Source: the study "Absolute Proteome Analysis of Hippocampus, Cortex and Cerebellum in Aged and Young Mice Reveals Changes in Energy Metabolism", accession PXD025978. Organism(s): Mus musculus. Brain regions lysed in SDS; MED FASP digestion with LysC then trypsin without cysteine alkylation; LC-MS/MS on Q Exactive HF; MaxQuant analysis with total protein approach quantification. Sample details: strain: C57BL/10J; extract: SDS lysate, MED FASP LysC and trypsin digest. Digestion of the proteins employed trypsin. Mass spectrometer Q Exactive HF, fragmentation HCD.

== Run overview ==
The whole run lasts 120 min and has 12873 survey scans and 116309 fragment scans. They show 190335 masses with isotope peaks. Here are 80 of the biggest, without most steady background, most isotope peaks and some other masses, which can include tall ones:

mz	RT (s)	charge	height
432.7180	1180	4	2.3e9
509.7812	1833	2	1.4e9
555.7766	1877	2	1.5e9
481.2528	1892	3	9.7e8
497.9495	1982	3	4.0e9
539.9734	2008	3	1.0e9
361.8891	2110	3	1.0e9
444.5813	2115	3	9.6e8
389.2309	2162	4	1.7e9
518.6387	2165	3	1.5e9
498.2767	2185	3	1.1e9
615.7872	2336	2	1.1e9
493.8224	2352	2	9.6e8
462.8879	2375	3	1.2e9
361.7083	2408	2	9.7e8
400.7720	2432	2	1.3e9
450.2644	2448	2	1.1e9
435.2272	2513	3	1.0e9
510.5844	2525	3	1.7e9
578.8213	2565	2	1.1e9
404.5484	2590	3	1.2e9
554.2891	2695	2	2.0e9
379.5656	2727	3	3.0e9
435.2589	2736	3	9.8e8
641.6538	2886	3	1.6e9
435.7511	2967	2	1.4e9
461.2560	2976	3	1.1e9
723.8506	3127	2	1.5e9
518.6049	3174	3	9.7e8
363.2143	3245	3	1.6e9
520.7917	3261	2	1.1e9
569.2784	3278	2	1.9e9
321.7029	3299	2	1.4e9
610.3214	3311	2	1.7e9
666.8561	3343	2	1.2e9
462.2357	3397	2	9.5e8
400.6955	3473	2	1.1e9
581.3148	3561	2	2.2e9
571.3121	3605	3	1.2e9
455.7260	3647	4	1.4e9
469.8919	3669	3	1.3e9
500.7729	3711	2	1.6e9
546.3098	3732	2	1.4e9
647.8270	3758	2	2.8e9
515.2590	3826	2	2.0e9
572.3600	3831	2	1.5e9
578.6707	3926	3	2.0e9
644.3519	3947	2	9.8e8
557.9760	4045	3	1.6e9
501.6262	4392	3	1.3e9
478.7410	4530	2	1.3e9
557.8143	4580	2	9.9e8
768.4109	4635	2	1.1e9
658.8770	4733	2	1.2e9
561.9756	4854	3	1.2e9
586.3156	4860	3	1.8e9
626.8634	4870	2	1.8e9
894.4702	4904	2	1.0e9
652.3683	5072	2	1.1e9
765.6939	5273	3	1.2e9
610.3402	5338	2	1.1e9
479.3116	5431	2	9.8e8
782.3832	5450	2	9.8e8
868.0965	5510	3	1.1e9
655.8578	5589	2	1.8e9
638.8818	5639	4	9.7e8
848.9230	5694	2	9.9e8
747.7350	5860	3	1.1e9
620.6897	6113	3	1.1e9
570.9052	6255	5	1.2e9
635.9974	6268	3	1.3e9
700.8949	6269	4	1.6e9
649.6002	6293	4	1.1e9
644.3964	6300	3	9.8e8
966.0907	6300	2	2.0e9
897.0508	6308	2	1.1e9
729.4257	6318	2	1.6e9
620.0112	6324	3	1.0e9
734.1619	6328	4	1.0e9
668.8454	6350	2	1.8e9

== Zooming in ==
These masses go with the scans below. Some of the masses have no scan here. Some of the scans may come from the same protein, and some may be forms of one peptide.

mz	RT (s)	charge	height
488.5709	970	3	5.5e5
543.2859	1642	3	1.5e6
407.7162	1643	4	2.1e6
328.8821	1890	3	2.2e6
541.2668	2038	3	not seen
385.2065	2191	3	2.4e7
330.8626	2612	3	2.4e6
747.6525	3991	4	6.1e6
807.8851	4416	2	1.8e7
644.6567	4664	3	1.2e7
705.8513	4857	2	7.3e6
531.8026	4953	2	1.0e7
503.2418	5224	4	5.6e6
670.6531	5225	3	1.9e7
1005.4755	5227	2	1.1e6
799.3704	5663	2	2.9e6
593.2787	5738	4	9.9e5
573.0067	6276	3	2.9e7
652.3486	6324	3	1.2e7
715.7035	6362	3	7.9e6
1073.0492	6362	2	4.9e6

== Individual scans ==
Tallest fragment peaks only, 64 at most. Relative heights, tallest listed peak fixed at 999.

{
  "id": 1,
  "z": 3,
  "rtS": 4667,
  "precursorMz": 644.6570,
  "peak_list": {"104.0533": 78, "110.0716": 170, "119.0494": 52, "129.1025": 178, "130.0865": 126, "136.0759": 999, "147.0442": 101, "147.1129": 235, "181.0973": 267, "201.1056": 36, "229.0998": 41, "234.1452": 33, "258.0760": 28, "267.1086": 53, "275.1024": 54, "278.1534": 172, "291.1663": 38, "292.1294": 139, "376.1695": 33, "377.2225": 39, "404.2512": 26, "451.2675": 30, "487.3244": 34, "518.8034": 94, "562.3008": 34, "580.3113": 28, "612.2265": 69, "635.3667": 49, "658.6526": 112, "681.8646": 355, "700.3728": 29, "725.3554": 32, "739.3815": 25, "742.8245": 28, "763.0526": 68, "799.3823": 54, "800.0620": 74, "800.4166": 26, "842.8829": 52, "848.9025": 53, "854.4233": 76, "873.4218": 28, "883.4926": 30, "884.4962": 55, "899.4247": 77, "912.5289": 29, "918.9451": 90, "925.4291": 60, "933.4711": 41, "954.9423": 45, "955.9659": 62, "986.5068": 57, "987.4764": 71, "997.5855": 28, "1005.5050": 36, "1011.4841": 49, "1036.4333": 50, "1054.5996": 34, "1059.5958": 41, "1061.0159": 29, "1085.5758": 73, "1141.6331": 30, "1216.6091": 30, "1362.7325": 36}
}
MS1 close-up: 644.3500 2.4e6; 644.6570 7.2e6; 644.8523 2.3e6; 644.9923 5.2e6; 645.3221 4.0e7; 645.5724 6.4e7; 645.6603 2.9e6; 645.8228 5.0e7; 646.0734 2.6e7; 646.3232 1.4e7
Peak labels:
110.0716 → imm H
129.1025 → y1-H2O
130.0865 → y1-NH3
136.0759 → imm Y
147.1129 → y1
487.3244 → y5
742.8245 → b15-H2O(2+)
933.4711 → y9
986.5068 → y10-H2O
987.4764 → y10-NH3
Call: STVPHAYATADCDLGAVLK [tentative, 60%] / another sequence or form [tentative, 40%]
From: Pyruvate dehydrogenase protein X component, mitochondrial (Pdhx, Q8BKZ9), if the peptide is right
Probable second peptide in the scan: PMFIVNTNVPR, 2+, precursor 644.35. Ions: b2 229.0998, b3 376.1695, y6 700.3728, y8 912.5289, y9 1059.5958

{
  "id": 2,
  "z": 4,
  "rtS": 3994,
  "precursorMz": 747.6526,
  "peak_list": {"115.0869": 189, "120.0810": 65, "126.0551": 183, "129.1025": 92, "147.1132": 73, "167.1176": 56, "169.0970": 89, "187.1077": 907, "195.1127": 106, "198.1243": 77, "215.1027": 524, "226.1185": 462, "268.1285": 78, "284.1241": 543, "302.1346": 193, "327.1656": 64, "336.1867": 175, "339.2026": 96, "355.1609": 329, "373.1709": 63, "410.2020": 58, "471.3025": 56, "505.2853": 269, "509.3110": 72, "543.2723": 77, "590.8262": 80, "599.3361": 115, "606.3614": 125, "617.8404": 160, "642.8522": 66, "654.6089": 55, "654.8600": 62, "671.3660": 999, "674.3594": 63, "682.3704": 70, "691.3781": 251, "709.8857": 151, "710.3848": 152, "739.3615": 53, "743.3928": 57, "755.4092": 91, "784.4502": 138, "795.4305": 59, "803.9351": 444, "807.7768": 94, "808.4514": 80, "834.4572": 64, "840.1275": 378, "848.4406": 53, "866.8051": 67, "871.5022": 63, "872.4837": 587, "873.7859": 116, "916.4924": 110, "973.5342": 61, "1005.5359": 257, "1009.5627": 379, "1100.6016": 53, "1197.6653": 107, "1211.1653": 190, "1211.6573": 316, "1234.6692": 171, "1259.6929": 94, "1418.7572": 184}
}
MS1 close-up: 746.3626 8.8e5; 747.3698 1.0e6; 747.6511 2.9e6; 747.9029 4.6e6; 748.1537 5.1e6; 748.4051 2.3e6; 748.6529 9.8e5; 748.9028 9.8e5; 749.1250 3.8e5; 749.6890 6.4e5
Peak labels:
129.1025 → y1-H2O
147.1132 → y1
167.1176 → int(PP-CO)
169.0970 → int(AP)
187.1077 → a2
195.1127 → int(PP)
198.1243 → int(QP-CO)
215.1027 → b2
226.1185 → int(QP)
284.1241 → b3-H2O
302.1346 → b3
327.1656 → int(PTQ)
336.1867 → y6(2+)
339.2026 → int(PQI)
355.1609 → b4-H2O
373.1709 → b4
410.2020 → int(QPSP)
471.3025 → y4
505.2853 → y9(2+)
509.3110 → int(PPVSK)
606.3614 → int(PPPVSK)
617.8404 → y11(2+)
671.3660 → y6
709.8857 → y13(2+)
710.3848 → y13(2+) isotope
743.3928 → precursor-NH3(4+)
784.4502 → y7
807.7768 → y23(3+)
840.1275 → y24(3+)
872.4837 → y25(3+)
1005.5359 → y19(2+)
1009.5627 → y9
1211.1653 → y23(2+)
1211.6573 → y23(2+) isotope
1234.6692 → y11
1259.6929 → y24(2+)
1418.7572 → y13
Call: DVSAPPPVSKPPAPTQPSPQPQIPCPARK [good, 90%]
From: Pyruvate dehydrogenase protein X component, mitochondrial (Pdhx, Q8BKZ9)

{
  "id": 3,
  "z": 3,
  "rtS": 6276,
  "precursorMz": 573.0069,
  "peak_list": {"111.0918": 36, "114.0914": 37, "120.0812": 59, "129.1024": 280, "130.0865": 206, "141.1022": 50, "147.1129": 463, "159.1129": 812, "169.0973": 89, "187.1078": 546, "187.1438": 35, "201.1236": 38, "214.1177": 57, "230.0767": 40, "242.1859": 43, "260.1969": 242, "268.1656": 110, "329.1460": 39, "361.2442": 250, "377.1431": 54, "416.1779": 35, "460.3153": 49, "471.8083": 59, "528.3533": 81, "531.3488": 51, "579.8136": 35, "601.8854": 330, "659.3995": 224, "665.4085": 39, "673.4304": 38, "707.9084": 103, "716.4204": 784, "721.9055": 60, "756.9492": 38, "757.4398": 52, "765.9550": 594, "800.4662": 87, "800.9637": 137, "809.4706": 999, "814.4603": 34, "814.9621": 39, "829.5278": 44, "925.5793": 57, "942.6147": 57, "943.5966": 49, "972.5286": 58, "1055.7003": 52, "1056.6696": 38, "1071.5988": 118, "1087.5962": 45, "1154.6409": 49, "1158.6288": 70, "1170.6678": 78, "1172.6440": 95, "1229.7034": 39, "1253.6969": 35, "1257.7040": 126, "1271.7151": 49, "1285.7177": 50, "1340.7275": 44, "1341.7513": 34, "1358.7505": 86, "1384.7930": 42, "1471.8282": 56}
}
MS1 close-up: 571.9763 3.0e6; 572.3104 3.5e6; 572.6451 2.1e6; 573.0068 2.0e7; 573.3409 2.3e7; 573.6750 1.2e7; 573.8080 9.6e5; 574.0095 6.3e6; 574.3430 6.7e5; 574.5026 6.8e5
Peak labels:
120.0812 → imm F
129.1024 → y1-H2O
130.0865 → y1-NH3
147.1129 → y1
159.1129 → a2
169.0973 → b2-H2O
187.1078 → b2
201.1236 → int(VT)
214.1177 → int(VN)
230.0767 → int(ND)
242.1859 → y2-H2O
260.1969 → y2
268.1656 → b3-H2O
329.1460 → int(VND)
361.2442 → y3
377.1431 → int(NDF)
416.1779 → int(SVND)
460.3153 → y4
471.8083 → y9(2+)
528.3533 → y10(2+)
531.3488 → y5
601.8854 → y11(2+)
659.3995 → y12(2+)
673.4304 → y7
707.9084 → y13-NH3(2+)
716.4204 → y13(2+)
756.9492 → y14-H2O(2+)
757.4398 → y14-NH3(2+)
765.9550 → y14(2+)
800.4662 → y15-H2O(2+)
800.9637 → y15-NH3(2+)
809.4706 → y15(2+)
829.5278 → y8
925.5793 → y9-NH3
942.6147 → y9
1055.7003 → y10
1229.7034 → a12
1257.7040 → b12
Call: VSVNDFIIRAAAVTLK [firm, 99%]
From: Pyruvate dehydrogenase protein X component, mitochondrial (Pdhx, Q8BKZ9)

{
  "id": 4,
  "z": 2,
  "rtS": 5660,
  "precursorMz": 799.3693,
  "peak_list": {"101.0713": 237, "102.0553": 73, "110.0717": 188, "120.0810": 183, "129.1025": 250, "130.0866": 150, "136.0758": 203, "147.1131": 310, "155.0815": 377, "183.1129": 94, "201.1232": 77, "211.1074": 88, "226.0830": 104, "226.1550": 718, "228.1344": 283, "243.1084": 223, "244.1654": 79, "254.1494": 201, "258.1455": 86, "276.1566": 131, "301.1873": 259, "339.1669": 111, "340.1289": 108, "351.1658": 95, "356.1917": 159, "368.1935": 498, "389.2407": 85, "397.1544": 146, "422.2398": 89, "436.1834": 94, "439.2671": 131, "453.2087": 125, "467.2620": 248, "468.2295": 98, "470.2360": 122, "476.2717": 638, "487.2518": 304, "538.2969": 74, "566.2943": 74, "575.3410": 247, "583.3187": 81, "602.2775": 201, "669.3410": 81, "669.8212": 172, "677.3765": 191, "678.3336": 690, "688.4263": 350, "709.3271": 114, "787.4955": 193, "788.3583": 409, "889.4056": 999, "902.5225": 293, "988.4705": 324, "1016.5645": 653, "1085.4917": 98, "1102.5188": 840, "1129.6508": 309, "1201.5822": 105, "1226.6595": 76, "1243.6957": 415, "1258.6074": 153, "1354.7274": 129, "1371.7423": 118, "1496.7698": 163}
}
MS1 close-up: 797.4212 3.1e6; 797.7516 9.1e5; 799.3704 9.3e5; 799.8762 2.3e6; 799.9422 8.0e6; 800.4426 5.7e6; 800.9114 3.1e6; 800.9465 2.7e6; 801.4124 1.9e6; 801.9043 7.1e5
Peak labels:
101.0713 → imm Q
102.0553 → imm E
129.1025 → y1-H2O
130.0866 → y1-NH3
147.1131 → y1
226.1550 → y2-H2O
244.1654 → y2
254.1494 → int(PGV)
301.1873 → y3
340.1289 → b3
368.1935 → int(PGVN)
397.1544 → b4
467.2620 → int(PGVNV)
487.2518 → y5
602.2775 → y6
669.8212 → y13-NH3(2+)
678.3336 → y13(2+)
709.3271 → b7
788.3583 → y7
889.4056 → y8
988.4705 → y9
1085.4917 → y10-NH3
1102.5188 → y10
1201.5822 → y11
1258.6074 → y12
Call: [Gln->pyro-Glu]-QMPGVNVTWDGEGPK [firm, 99%]
From: Pyruvate dehydrogenase protein X component, mitochondrial (Pdhx, Q8BKZ9)
Probable second peptide in the scan: LNQNLNDVLVSLEK, 2+, precursor 799.94. Ions: b2 228.1344, y2 276.1566, b3 356.1917, y3 389.2407, b4 470.2360, y4 476.2717, y5 575.3410, b5 583.3187, y6 688.4263, y7 787.4955, y8 902.5225, y9 1016.5645, y10 1129.6508, y11 1243.6957, y12 1371.7423

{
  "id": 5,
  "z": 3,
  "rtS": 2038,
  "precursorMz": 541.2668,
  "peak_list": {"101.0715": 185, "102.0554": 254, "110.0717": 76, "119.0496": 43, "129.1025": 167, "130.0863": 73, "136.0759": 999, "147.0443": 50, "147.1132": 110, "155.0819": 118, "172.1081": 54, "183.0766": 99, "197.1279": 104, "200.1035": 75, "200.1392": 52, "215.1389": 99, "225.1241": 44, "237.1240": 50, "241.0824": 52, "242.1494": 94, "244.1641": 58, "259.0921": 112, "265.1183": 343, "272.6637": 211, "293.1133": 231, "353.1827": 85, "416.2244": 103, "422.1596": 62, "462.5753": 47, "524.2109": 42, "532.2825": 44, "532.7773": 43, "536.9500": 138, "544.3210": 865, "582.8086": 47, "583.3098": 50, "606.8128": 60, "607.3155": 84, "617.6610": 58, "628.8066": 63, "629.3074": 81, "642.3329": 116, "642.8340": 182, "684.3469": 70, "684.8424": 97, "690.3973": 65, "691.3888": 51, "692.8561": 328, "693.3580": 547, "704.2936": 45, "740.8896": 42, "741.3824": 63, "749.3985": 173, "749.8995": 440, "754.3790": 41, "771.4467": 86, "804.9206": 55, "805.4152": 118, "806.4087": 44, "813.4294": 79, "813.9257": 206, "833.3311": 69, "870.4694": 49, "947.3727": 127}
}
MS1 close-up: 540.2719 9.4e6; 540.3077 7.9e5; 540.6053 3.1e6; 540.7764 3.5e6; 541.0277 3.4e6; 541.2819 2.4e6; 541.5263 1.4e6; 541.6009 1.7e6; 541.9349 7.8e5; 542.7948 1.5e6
Peak labels:
101.0715 → a1
102.0554 → imm E
129.1025 → y1-H2O
130.0863 → y1-NH3
136.0759 → imm Y
147.1132 → y1
172.1081 → a2
183.0766 → b2-NH3
200.1035 → b2
272.6637 → y5(2+)
532.2825 → y9(2+)
544.3210 → y5
582.8086 → y10(2+)
583.3098 → y10(2+) isotope
704.2936 → b6-H2O
771.4467 → y7
833.3311 → b7-H2O
947.3727 → b8-H2O
Call: QAEETYENIPGRSK [good, 90%]
From: Importin-5 (Ipo5, Q8BKC5)

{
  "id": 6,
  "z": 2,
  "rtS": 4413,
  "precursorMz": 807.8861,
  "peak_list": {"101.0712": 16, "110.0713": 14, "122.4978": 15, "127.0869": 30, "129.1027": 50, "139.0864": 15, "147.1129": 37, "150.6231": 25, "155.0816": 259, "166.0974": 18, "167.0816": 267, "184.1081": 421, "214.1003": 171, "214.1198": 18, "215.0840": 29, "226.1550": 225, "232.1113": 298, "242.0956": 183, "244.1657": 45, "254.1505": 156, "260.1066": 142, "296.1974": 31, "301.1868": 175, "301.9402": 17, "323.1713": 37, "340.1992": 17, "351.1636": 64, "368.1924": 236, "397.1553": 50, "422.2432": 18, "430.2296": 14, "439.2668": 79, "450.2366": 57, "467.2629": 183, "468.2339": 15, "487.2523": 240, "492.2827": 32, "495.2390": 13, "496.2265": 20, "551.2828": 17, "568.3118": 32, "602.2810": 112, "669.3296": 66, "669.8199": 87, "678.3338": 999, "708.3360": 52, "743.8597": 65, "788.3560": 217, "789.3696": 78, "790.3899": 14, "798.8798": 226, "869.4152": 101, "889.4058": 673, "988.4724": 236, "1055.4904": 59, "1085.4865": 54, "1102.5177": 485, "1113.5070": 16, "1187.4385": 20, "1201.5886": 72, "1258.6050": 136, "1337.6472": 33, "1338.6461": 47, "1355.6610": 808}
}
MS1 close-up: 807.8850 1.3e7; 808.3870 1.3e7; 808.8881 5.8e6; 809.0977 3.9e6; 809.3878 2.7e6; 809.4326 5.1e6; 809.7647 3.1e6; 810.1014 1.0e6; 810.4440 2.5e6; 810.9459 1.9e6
Against scan 4, the neutral mass is about 17.03 Da heavier. The peaks in common include scan 4's y6, y7, y8, y9, y10, y11, y12 and y13(2+).
Peak labels:
101.0712 → a1
127.0869 → int(PG-CO)
129.1027 → y1-H2O
147.1129 → y1
155.0816 → int(PG)
214.1198 → int(VN)
226.1550 → y2-H2O
232.1113 → a2
242.0956 → b2-H2O
244.1657 → y2
254.1505 → int(PGV)
260.1066 → b2
301.1868 → y3
368.1924 → int(PGVN)
397.1553 → b4-NH3
430.2296 → y4
467.2629 → int(PGVNV)
487.2523 → y5
495.2390 → b5-H2O
496.2265 → b5-NH3
568.3118 → int(PGVNVT)
602.2810 → y6
669.3296 → y13-H2O(2+)
669.8199 → y13-NH3(2+)
678.3338 → y13(2+)
743.8597 → y14(2+)
788.3560 → y7
798.8798 → precursor-H2O(2+)
889.4058 → y8
988.4724 → y9
1085.4865 → y10-NH3
1102.5177 → y10
1201.5886 → y11
1258.6050 → y12
1337.6472 → y13-H2O
1338.6461 → y13-NH3
1355.6610 → y13
Call: QMPGVNVTWDGEGPK [firm, 99%]
From: Pyruvate dehydrogenase protein X component, mitochondrial (Pdhx, Q8BKZ9)

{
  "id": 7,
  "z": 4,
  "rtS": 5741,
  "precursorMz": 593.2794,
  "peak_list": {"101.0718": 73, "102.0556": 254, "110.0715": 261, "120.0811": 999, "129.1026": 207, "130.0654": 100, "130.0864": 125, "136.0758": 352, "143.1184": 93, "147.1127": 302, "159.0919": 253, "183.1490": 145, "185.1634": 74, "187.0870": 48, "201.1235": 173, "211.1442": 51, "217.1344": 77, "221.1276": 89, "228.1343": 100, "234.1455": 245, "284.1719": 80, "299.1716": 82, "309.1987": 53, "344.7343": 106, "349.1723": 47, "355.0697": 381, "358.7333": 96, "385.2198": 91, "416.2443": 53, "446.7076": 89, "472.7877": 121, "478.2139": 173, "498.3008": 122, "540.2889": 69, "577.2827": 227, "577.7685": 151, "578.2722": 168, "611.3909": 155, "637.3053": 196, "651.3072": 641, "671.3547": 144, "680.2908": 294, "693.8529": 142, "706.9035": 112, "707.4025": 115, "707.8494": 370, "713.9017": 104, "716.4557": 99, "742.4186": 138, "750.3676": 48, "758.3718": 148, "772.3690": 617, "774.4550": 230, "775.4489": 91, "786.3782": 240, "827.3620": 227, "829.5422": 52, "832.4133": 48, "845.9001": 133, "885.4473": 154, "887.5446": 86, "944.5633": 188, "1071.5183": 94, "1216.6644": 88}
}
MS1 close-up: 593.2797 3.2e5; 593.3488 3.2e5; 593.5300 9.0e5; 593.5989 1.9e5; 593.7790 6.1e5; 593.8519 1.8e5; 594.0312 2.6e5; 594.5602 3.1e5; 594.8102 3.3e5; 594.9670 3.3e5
Peak labels:
102.0556 → imm E
120.0811 → imm F
129.1026 → y1-H2O
130.0864 → y1-NH3
136.0758 → imm Y
147.1127 → y1
159.0919 → imm W
234.1455 → y2
349.1723 → y3
446.7076 → b6(2+)
478.2139 → y4
577.2827 → y5
577.7685 → b8(2+)
578.2722 → b8(2+) isotope
651.3072 → b9(2+)
680.2908 → y6
707.8494 → b10(2+)
772.3690 → b11(2+)
827.3620 → y7
845.9001 → b12(2+)
Call: WYDRRDYVFIEFCVEDSK [firm, 99%]
From: Prostaglandin E synthase 3 (Ptges3, Q9R0Q7)

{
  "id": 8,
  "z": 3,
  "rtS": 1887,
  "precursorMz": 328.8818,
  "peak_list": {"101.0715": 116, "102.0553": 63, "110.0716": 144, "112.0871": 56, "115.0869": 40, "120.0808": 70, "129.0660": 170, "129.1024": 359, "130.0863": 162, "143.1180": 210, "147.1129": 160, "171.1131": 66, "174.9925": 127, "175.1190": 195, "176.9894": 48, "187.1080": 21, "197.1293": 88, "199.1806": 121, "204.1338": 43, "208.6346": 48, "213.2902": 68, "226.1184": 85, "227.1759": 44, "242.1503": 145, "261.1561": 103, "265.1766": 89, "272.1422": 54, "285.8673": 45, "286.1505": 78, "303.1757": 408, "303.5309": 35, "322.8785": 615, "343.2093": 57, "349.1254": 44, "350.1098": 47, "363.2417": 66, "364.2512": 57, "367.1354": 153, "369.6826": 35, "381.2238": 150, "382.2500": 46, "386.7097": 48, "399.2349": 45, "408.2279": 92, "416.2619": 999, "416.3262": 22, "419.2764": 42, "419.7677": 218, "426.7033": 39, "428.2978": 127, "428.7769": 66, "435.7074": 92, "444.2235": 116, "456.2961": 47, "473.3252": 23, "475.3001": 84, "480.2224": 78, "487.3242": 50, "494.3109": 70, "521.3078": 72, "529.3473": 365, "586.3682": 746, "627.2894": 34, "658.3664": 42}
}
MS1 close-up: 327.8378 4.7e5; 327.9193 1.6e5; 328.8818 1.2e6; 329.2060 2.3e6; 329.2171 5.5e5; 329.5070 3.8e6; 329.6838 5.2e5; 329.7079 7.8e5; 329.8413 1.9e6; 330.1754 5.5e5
Peak labels:
102.0553 → a1
112.0871 → imm R-NH3
129.1024 → y1-H2O
130.0863 → y1-NH3
147.1129 → y1
187.1080 → y2-NH3
204.1338 → y2
285.8673 → y7(3+)
322.8785 → precursor-H2O(3+)
343.2093 → y3-NH3
363.2417 → y6-NH3(2+)
381.2238 → b3-H2O
382.2500 → b6-H2O(2+)
399.2349 → b3
419.7677 → b7(2+)
428.2978 → y7(2+)
456.2961 → y4-NH3
473.3252 → y4
494.3109 → b4-H2O
Call: ELRLLRGK [firm, 99%]
From: Importin-5 (Ipo5, Q8BKC5)

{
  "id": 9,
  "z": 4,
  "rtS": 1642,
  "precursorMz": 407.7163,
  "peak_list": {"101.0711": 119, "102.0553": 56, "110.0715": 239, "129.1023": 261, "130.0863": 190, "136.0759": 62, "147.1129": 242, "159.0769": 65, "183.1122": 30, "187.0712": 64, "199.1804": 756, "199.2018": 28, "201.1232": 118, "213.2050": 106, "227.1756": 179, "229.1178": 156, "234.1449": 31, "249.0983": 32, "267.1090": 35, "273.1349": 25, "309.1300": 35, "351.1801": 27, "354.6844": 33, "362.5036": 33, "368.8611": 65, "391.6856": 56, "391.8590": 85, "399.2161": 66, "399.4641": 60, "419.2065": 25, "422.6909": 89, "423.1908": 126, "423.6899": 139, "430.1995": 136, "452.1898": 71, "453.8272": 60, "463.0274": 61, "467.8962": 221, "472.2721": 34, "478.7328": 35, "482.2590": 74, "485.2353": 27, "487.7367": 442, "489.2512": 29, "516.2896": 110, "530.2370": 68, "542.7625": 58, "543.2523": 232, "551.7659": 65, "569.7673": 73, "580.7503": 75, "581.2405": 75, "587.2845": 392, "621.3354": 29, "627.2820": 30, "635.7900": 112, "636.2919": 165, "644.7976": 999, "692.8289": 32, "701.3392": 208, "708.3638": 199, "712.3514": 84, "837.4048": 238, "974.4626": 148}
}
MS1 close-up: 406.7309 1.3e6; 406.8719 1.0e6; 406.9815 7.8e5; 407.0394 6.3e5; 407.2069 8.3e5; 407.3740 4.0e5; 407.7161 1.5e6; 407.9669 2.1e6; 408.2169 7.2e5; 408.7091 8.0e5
Peak labels:
101.0711 → imm Q
102.0553 → imm E
110.0715 → imm H
129.1023 → y1-H2O
130.0863 → y1-NH3
147.1129 → y1
159.0769 → int(DA-CO)
187.0712 → int(DA)
199.1804 → a2
201.1232 → int(LD-CO)
227.1756 → b2
229.1178 → int(LD)
234.1449 → y2
249.0983 → int(HE-H2O)
267.1090 → int(HE)
354.6844 → y7(2+)
391.8590 → y11(3+)
419.2065 → y8(2+)
430.1995 → y12(3+)
452.1898 → int(DAQH)
467.8962 → y13(3+)
478.7328 → y9-H2O(2+)
487.7367 → y9(2+)
542.7625 → y10-H2O(2+)
543.2523 → y10-NH3(2+)
551.7659 → y10(2+)
587.2845 → y11(2+)
621.3354 → y6
635.7900 → y12-H2O(2+)
636.2919 → y12-H2O(2+) isotope
644.7976 → y12(2+)
692.8289 → y13-NH3(2+)
701.3392 → y13(2+)
708.3638 → y7
837.4048 → y8
974.4626 → y9
Call: ILLDAQHESGRSSSK [firm, 99%]
From: BCL2/adenovirus E1B 19 kDa protein-interacting protein 3 (Bnip3, O55003)

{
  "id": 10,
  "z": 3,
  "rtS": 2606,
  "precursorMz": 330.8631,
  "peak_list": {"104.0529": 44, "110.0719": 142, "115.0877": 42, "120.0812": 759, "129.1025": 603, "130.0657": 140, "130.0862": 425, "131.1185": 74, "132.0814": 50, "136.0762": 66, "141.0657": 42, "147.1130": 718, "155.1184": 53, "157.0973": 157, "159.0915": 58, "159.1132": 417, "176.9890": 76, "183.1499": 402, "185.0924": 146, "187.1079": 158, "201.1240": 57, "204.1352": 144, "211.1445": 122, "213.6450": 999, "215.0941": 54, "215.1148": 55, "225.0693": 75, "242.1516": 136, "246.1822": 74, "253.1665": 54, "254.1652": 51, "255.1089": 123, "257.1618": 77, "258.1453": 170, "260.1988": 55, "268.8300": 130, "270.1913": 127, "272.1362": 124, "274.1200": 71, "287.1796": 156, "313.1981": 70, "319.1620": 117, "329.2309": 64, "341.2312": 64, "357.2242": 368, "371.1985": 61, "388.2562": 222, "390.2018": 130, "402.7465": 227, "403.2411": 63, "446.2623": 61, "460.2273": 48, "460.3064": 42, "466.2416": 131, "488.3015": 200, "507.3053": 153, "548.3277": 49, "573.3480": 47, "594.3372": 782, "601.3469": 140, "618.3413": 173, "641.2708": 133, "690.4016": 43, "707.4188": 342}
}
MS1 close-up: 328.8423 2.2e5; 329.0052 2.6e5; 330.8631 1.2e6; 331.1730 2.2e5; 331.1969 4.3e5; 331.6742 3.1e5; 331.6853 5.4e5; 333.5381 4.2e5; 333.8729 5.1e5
Peak labels:
120.0812 → imm F
129.1025 → y1-H2O
130.0862 → y1-NH3
147.1130 → y1
159.1132 → a2
187.1079 → b2
268.8300 → y7(3+)
507.3053 → y4
594.3372 → y5
690.4016 → y6-NH3
707.4188 → y6
Call: VSPLSFGRK [firm, 99%]
From: Caveolae-associated protein 2 (Cavin2, Q63918)

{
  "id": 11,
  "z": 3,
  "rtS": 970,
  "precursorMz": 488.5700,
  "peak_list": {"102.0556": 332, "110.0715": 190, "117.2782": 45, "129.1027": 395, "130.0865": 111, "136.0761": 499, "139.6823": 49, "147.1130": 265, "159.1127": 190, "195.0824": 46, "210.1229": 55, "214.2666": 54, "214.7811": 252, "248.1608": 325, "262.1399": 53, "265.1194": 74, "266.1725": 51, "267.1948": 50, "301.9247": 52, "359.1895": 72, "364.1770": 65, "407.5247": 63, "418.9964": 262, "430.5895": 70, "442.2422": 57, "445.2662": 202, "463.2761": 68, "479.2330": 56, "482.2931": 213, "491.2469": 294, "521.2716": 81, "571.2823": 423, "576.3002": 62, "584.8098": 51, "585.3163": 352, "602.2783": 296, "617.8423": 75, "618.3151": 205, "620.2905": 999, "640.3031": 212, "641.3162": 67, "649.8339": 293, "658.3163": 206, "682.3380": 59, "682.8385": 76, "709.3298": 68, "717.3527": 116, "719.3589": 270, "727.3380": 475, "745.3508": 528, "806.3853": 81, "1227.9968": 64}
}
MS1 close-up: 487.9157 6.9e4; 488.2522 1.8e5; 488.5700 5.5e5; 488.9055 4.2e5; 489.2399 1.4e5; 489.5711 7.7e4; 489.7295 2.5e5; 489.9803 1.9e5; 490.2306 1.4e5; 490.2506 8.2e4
Peak labels:
102.0556 → imm E
129.1027 → y1-H2O
130.0865 → y1-NH3
147.1130 → y1
248.1608 → y2
359.1895 → y3-H2O
364.1770 → b7-H2O(2+)
442.2422 → b4
491.2469 → y4
571.2823 → b5
602.2783 → y5-H2O
620.2905 → y5
640.3031 → b6-H2O
658.3163 → b6
717.3527 → a7
719.3589 → y6
727.3380 → b7-H2O
745.3508 → b7
806.3853 → y7
Call: VREGESSVENETK [firm, 99%]
From: Caveolae-associated protein 2 (Cavin2, Q63918)

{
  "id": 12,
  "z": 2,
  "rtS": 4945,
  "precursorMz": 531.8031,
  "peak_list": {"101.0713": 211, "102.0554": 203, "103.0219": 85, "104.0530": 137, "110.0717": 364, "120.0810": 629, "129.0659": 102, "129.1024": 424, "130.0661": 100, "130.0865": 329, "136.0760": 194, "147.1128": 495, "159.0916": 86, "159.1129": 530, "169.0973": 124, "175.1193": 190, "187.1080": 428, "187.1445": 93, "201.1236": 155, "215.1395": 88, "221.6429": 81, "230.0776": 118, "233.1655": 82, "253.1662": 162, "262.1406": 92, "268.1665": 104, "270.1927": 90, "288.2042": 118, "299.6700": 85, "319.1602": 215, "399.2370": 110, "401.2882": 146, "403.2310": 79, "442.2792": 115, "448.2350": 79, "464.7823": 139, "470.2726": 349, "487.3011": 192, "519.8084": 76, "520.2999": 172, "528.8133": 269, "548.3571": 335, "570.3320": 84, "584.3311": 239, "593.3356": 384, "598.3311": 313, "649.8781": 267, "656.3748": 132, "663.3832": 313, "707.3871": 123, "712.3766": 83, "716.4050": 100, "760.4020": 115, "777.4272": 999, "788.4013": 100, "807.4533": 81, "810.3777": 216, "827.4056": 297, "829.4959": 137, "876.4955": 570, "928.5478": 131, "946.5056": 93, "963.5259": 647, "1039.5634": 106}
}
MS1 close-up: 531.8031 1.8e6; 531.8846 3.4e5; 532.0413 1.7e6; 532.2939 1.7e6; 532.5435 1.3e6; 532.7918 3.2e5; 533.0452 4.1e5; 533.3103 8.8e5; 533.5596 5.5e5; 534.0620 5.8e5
Against scan 3, the neutral mass is about 654.41 Da lighter. Shared peaks include that scan's b2. Moved by the same mass: that scan's y8 to 175.1193 (y1 here), y9 to 288.2042 (y2 here), y10 to 401.2882 (y3 here).
Peak labels:
120.0810 → imm F
159.1129 → a2
169.0973 → b2-H2O
175.1193 → y1
187.1080 → b2
268.1665 → b3-H2O
270.1927 → y2-H2O
288.2042 → y2
401.2882 → y3
548.3571 → y4
663.3832 → y5
760.4020 → y6-NH3
777.4272 → y6
876.4955 → y7
946.5056 → y8-NH3
963.5259 → y8
Call: VSVNDFIIR [firm, 99%]
From: Pyruvate dehydrogenase protein X component, mitochondrial (Pdhx, Q8BKZ9)

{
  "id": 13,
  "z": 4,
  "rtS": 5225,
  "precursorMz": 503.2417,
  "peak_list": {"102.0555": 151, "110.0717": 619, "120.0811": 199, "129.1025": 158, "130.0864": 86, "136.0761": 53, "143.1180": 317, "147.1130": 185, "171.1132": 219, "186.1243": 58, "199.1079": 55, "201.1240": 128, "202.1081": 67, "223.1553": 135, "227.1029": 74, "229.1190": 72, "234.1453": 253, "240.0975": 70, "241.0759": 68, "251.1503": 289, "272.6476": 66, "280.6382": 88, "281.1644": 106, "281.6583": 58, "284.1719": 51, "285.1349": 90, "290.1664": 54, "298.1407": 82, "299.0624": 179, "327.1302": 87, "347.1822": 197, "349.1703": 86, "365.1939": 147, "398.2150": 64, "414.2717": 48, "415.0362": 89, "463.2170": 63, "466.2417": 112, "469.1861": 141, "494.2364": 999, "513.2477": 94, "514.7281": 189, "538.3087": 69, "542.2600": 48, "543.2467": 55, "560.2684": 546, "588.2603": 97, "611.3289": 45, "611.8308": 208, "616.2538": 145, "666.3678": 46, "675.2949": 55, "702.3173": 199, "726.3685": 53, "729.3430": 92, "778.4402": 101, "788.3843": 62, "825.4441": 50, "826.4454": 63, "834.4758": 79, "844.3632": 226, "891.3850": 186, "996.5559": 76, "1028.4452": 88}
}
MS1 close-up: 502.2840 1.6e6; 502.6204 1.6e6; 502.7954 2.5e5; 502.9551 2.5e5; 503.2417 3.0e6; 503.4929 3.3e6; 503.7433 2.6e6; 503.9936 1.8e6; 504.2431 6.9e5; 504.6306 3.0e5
Peak labels:
102.0555 → imm E
110.0717 → imm H
120.0811 → imm F
129.1025 → y1-H2O
130.0864 → y1-NH3
147.1130 → y1
201.1240 → int(ID-CO)
223.1553 → a2
229.1190 → int(ID)
234.1453 → y2
241.0759 → int(HC)
251.1503 → b2
280.6382 → y5(2+)
285.1349 → int(FH)
327.1302 → int(DPN)
347.1822 → b3-H2O
349.1703 → y3
365.1939 → b3
463.2170 → y4
466.2417 → a4
469.1861 → int(HCID)
494.2364 → b4
513.2477 → int(DLFH)
514.7281 → y9(2+)
542.2600 → y5-H2O
543.2467 → y5-NH3
560.2684 → y5
588.2603 → y10(2+)
675.2949 → y6
702.3173 → y12(2+)
788.3843 → y7
891.3850 → y8
1028.4452 → y9
Call: HLNEIDLFHCIDPNDSK [firm, 99%]
From: Prostaglandin E synthase 3 (Ptges3, Q9R0Q7)

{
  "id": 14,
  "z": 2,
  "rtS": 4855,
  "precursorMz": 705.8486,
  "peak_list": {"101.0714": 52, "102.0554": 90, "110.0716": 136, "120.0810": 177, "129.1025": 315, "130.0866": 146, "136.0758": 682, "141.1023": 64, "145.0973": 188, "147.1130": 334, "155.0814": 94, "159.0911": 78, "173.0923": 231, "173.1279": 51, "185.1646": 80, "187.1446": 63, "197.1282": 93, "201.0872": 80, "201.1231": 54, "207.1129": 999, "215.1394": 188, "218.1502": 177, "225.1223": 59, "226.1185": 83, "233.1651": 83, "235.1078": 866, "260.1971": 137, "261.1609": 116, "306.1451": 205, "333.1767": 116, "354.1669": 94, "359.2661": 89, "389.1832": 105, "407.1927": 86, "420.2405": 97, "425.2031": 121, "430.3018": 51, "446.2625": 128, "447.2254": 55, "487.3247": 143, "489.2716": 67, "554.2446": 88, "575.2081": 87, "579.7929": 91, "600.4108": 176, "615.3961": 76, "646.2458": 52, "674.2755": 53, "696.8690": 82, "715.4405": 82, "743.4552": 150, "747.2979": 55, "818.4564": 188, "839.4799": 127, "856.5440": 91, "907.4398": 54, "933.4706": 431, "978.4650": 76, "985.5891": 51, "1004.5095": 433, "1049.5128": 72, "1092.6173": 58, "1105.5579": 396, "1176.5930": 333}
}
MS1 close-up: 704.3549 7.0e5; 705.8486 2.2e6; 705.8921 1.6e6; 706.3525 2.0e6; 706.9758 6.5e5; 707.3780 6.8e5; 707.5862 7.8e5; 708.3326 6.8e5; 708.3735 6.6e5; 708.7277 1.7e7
Peak labels:
129.1025 → y1-H2O
130.0866 → y1-NH3
136.0758 → imm Y
145.0973 → int(AT-CO)
147.1130 → y1
155.0814 → int(AT-H2O)
173.0923 → int(AT)
207.1129 → a2
235.1078 → b2
260.1971 → y2
306.1451 → b3
359.2661 → y3
389.1832 → b4-H2O
407.1927 → b4
430.3018 → y4
487.3247 → y5
579.7929 → y12-H2O(2+)
600.4108 → y6
715.4405 → y7
933.4706 → y9
1004.5095 → y10
1105.5579 → y11
1176.5930 → y12
Call: AYATADCDLGAVLK [firm, 99%]
From: Pyruvate dehydrogenase protein X component, mitochondrial (Pdhx, Q8BKZ9)

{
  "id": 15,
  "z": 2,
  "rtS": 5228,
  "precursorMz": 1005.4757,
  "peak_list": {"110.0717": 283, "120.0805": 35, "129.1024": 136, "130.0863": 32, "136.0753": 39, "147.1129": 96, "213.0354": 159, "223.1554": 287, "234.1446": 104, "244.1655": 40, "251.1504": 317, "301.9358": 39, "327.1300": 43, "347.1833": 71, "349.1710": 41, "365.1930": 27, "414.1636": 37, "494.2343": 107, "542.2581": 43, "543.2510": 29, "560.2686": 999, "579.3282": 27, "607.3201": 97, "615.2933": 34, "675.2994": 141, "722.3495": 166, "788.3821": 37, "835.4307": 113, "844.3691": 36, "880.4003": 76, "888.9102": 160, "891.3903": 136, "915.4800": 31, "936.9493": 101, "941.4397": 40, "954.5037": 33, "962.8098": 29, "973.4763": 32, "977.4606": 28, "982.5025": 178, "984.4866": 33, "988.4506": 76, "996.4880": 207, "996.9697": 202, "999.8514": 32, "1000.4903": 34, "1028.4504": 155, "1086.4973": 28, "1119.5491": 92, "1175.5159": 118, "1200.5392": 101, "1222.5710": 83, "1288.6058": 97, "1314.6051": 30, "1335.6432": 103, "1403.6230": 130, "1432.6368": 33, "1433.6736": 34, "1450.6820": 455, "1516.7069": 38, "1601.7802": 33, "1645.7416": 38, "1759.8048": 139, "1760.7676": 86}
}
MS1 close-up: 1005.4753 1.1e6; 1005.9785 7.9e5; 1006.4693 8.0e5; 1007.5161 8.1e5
Same neutral mass as scan 13, in a different charge state and at about the same time. The peaks in common include scan 13's y1, y2, y3, y5, y6, y7, y8 and y9.
Peak labels:
110.0717 → imm H
120.0805 → imm F
129.1024 → y1-H2O
130.0863 → y1-NH3
147.1129 → y1
223.1554 → a2
234.1446 → y2
251.1504 → b2
327.1300 → int(DPN)
347.1833 → b3-H2O
349.1710 → y3
365.1930 → b3
414.1636 → int(PNDS)
494.2343 → b4
542.2581 → y5-H2O
543.2510 → y5-NH3
560.2686 → y5
579.3282 → a5
607.3201 → b5
675.2994 → y6
722.3495 → b6
788.3821 → y7
835.4307 → b7
880.4003 → y15(2+)
888.9102 → b15(2+)
891.3903 → y8
936.9493 → y16(2+)
954.5037 → a8
982.5025 → b8
996.9697 → precursor-NH3(2+)
1028.4504 → y9
1119.5491 → b9
1175.5159 → y10
1222.5710 → b10
1288.6058 → y11
1335.6432 → b11
1403.6230 → y12
1433.6736 → b12-NH3
1450.6820 → b12
1516.7069 → y13
1645.7416 → y14
1759.8048 → y15
Call: HLNEIDLFHCIDPNDSK [firm, 99%]
From: Prostaglandin E synthase 3 (Ptges3, Q9R0Q7)

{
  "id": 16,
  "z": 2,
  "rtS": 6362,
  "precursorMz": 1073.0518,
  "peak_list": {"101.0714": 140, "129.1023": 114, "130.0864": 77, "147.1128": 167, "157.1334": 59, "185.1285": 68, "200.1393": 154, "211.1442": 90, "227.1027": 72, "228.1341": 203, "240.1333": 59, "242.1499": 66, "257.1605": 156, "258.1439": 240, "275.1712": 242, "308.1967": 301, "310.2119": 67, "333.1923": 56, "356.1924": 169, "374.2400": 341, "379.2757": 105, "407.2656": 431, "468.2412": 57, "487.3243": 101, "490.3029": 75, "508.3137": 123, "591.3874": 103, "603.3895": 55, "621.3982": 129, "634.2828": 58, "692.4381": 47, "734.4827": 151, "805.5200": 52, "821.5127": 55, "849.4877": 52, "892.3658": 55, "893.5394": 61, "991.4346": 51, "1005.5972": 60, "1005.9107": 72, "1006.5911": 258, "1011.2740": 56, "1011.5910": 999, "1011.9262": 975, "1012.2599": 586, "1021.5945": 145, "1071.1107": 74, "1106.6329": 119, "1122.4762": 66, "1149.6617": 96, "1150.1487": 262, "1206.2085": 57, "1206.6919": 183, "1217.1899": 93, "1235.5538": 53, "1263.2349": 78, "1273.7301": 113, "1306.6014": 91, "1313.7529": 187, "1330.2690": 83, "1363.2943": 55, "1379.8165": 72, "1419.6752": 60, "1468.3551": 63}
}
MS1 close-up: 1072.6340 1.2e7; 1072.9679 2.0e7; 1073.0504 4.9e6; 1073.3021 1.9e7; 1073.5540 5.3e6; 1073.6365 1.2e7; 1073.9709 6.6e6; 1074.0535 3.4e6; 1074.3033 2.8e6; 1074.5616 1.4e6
Peak labels:
101.0714 → imm Q
129.1023 → y1-H2O
130.0864 → y1-NH3
147.1128 → y1
200.1393 → a2
228.1341 → b2
333.1923 → y2
356.1924 → b3
634.2828 → y5
892.3658 → y7
991.4346 → y8
1006.5911 → b10-NH3
1122.4762 → y9
1235.5538 → y10
1306.6014 → y11
1419.6752 → y12
Call: NIQLGSLIALMVEEGEDWK [firm, 99%]
From: Pyruvate dehydrogenase protein X component, mitochondrial (Pdhx, Q8BKZ9)
Probable second peptide in the scan: LAPPLVTLLSAEPELQYVALRNINLIVQK, 3+, precursor 1072.63. Ions: b2 185.1285, y2 275.1712, y3 374.2400, y4 487.3243, b6 591.3874, b7 692.4381, b8 805.5200

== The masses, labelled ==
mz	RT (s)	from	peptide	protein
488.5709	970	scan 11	VREGESSVENETK	Cavin2
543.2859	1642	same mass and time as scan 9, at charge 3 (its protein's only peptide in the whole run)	ILLDAQHESGRSSSK	Bnip3 (rests on one peptide)
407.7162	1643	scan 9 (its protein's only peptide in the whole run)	ILLDAQHESGRSSSK	Bnip3 (rests on one peptide)
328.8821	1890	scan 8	ELRLLRGK	Ipo5
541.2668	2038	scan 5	QAEETYENIPGRSK	Ipo5
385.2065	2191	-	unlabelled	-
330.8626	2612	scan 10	VSPLSFGRK	Cavin2
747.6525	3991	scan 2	DVSAPPPVSKPPAPTQPSPQPQIPCPARK	Pdhx
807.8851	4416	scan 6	QMPGVNVTWDGEGPK	Pdhx
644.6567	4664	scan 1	STVPHAYATADCDLGAVLK (uncertain)	Pdhx, if the peptide is right
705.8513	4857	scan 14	AYATADCDLGAVLK	Pdhx
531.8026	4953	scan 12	VSVNDFIIR	Pdhx
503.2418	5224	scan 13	HLNEIDLFHCIDPNDSK	Ptges3
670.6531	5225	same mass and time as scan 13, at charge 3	HLNEIDLFHCIDPNDSK	Ptges3
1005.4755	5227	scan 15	HLNEIDLFHCIDPNDSK	Ptges3
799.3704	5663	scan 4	[Gln->pyro-Glu]-QMPGVNVTWDGEGPK	Pdhx
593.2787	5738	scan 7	WYDRRDYVFIEFCVEDSK	Ptges3
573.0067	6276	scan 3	VSVNDFIIRAAAVTLK	Pdhx
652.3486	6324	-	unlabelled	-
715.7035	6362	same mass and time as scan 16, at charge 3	NIQLGSLIALMVEEGEDWK	Pdhx
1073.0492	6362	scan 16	NIQLGSLIALMVEEGEDWK	Pdhx

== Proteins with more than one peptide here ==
- Scans 2, 3, 4, 6, 12, 14 and 16: 6 peptides of Pyruvate dehydrogenase protein X component, mitochondrial (Pdhx, Q8BKZ9). These scans cover residues 121-139, 146-174, 301-314 and 326-356 of its 501 residues. Scan 1 may belong here too.
- Scans 5 and 8: 2 peptides of Importin-5 (Ipo5, Q8BKC5). These scans cover residues 28-41 and 549-556 of its 1097 residues.
- Scans 7, 13 and 15: 2 peptides of Prostaglandin E synthase 3 (Ptges3, Q9R0Q7). These scans cover residues 8-25 and 49-65 of its 160 residues.
- Scans 10 and 11: 2 peptides of Caveolae-associated protein 2 (Cavin2, Q63918). These scans cover residues 292-300 and 302-314 of its 418 residues.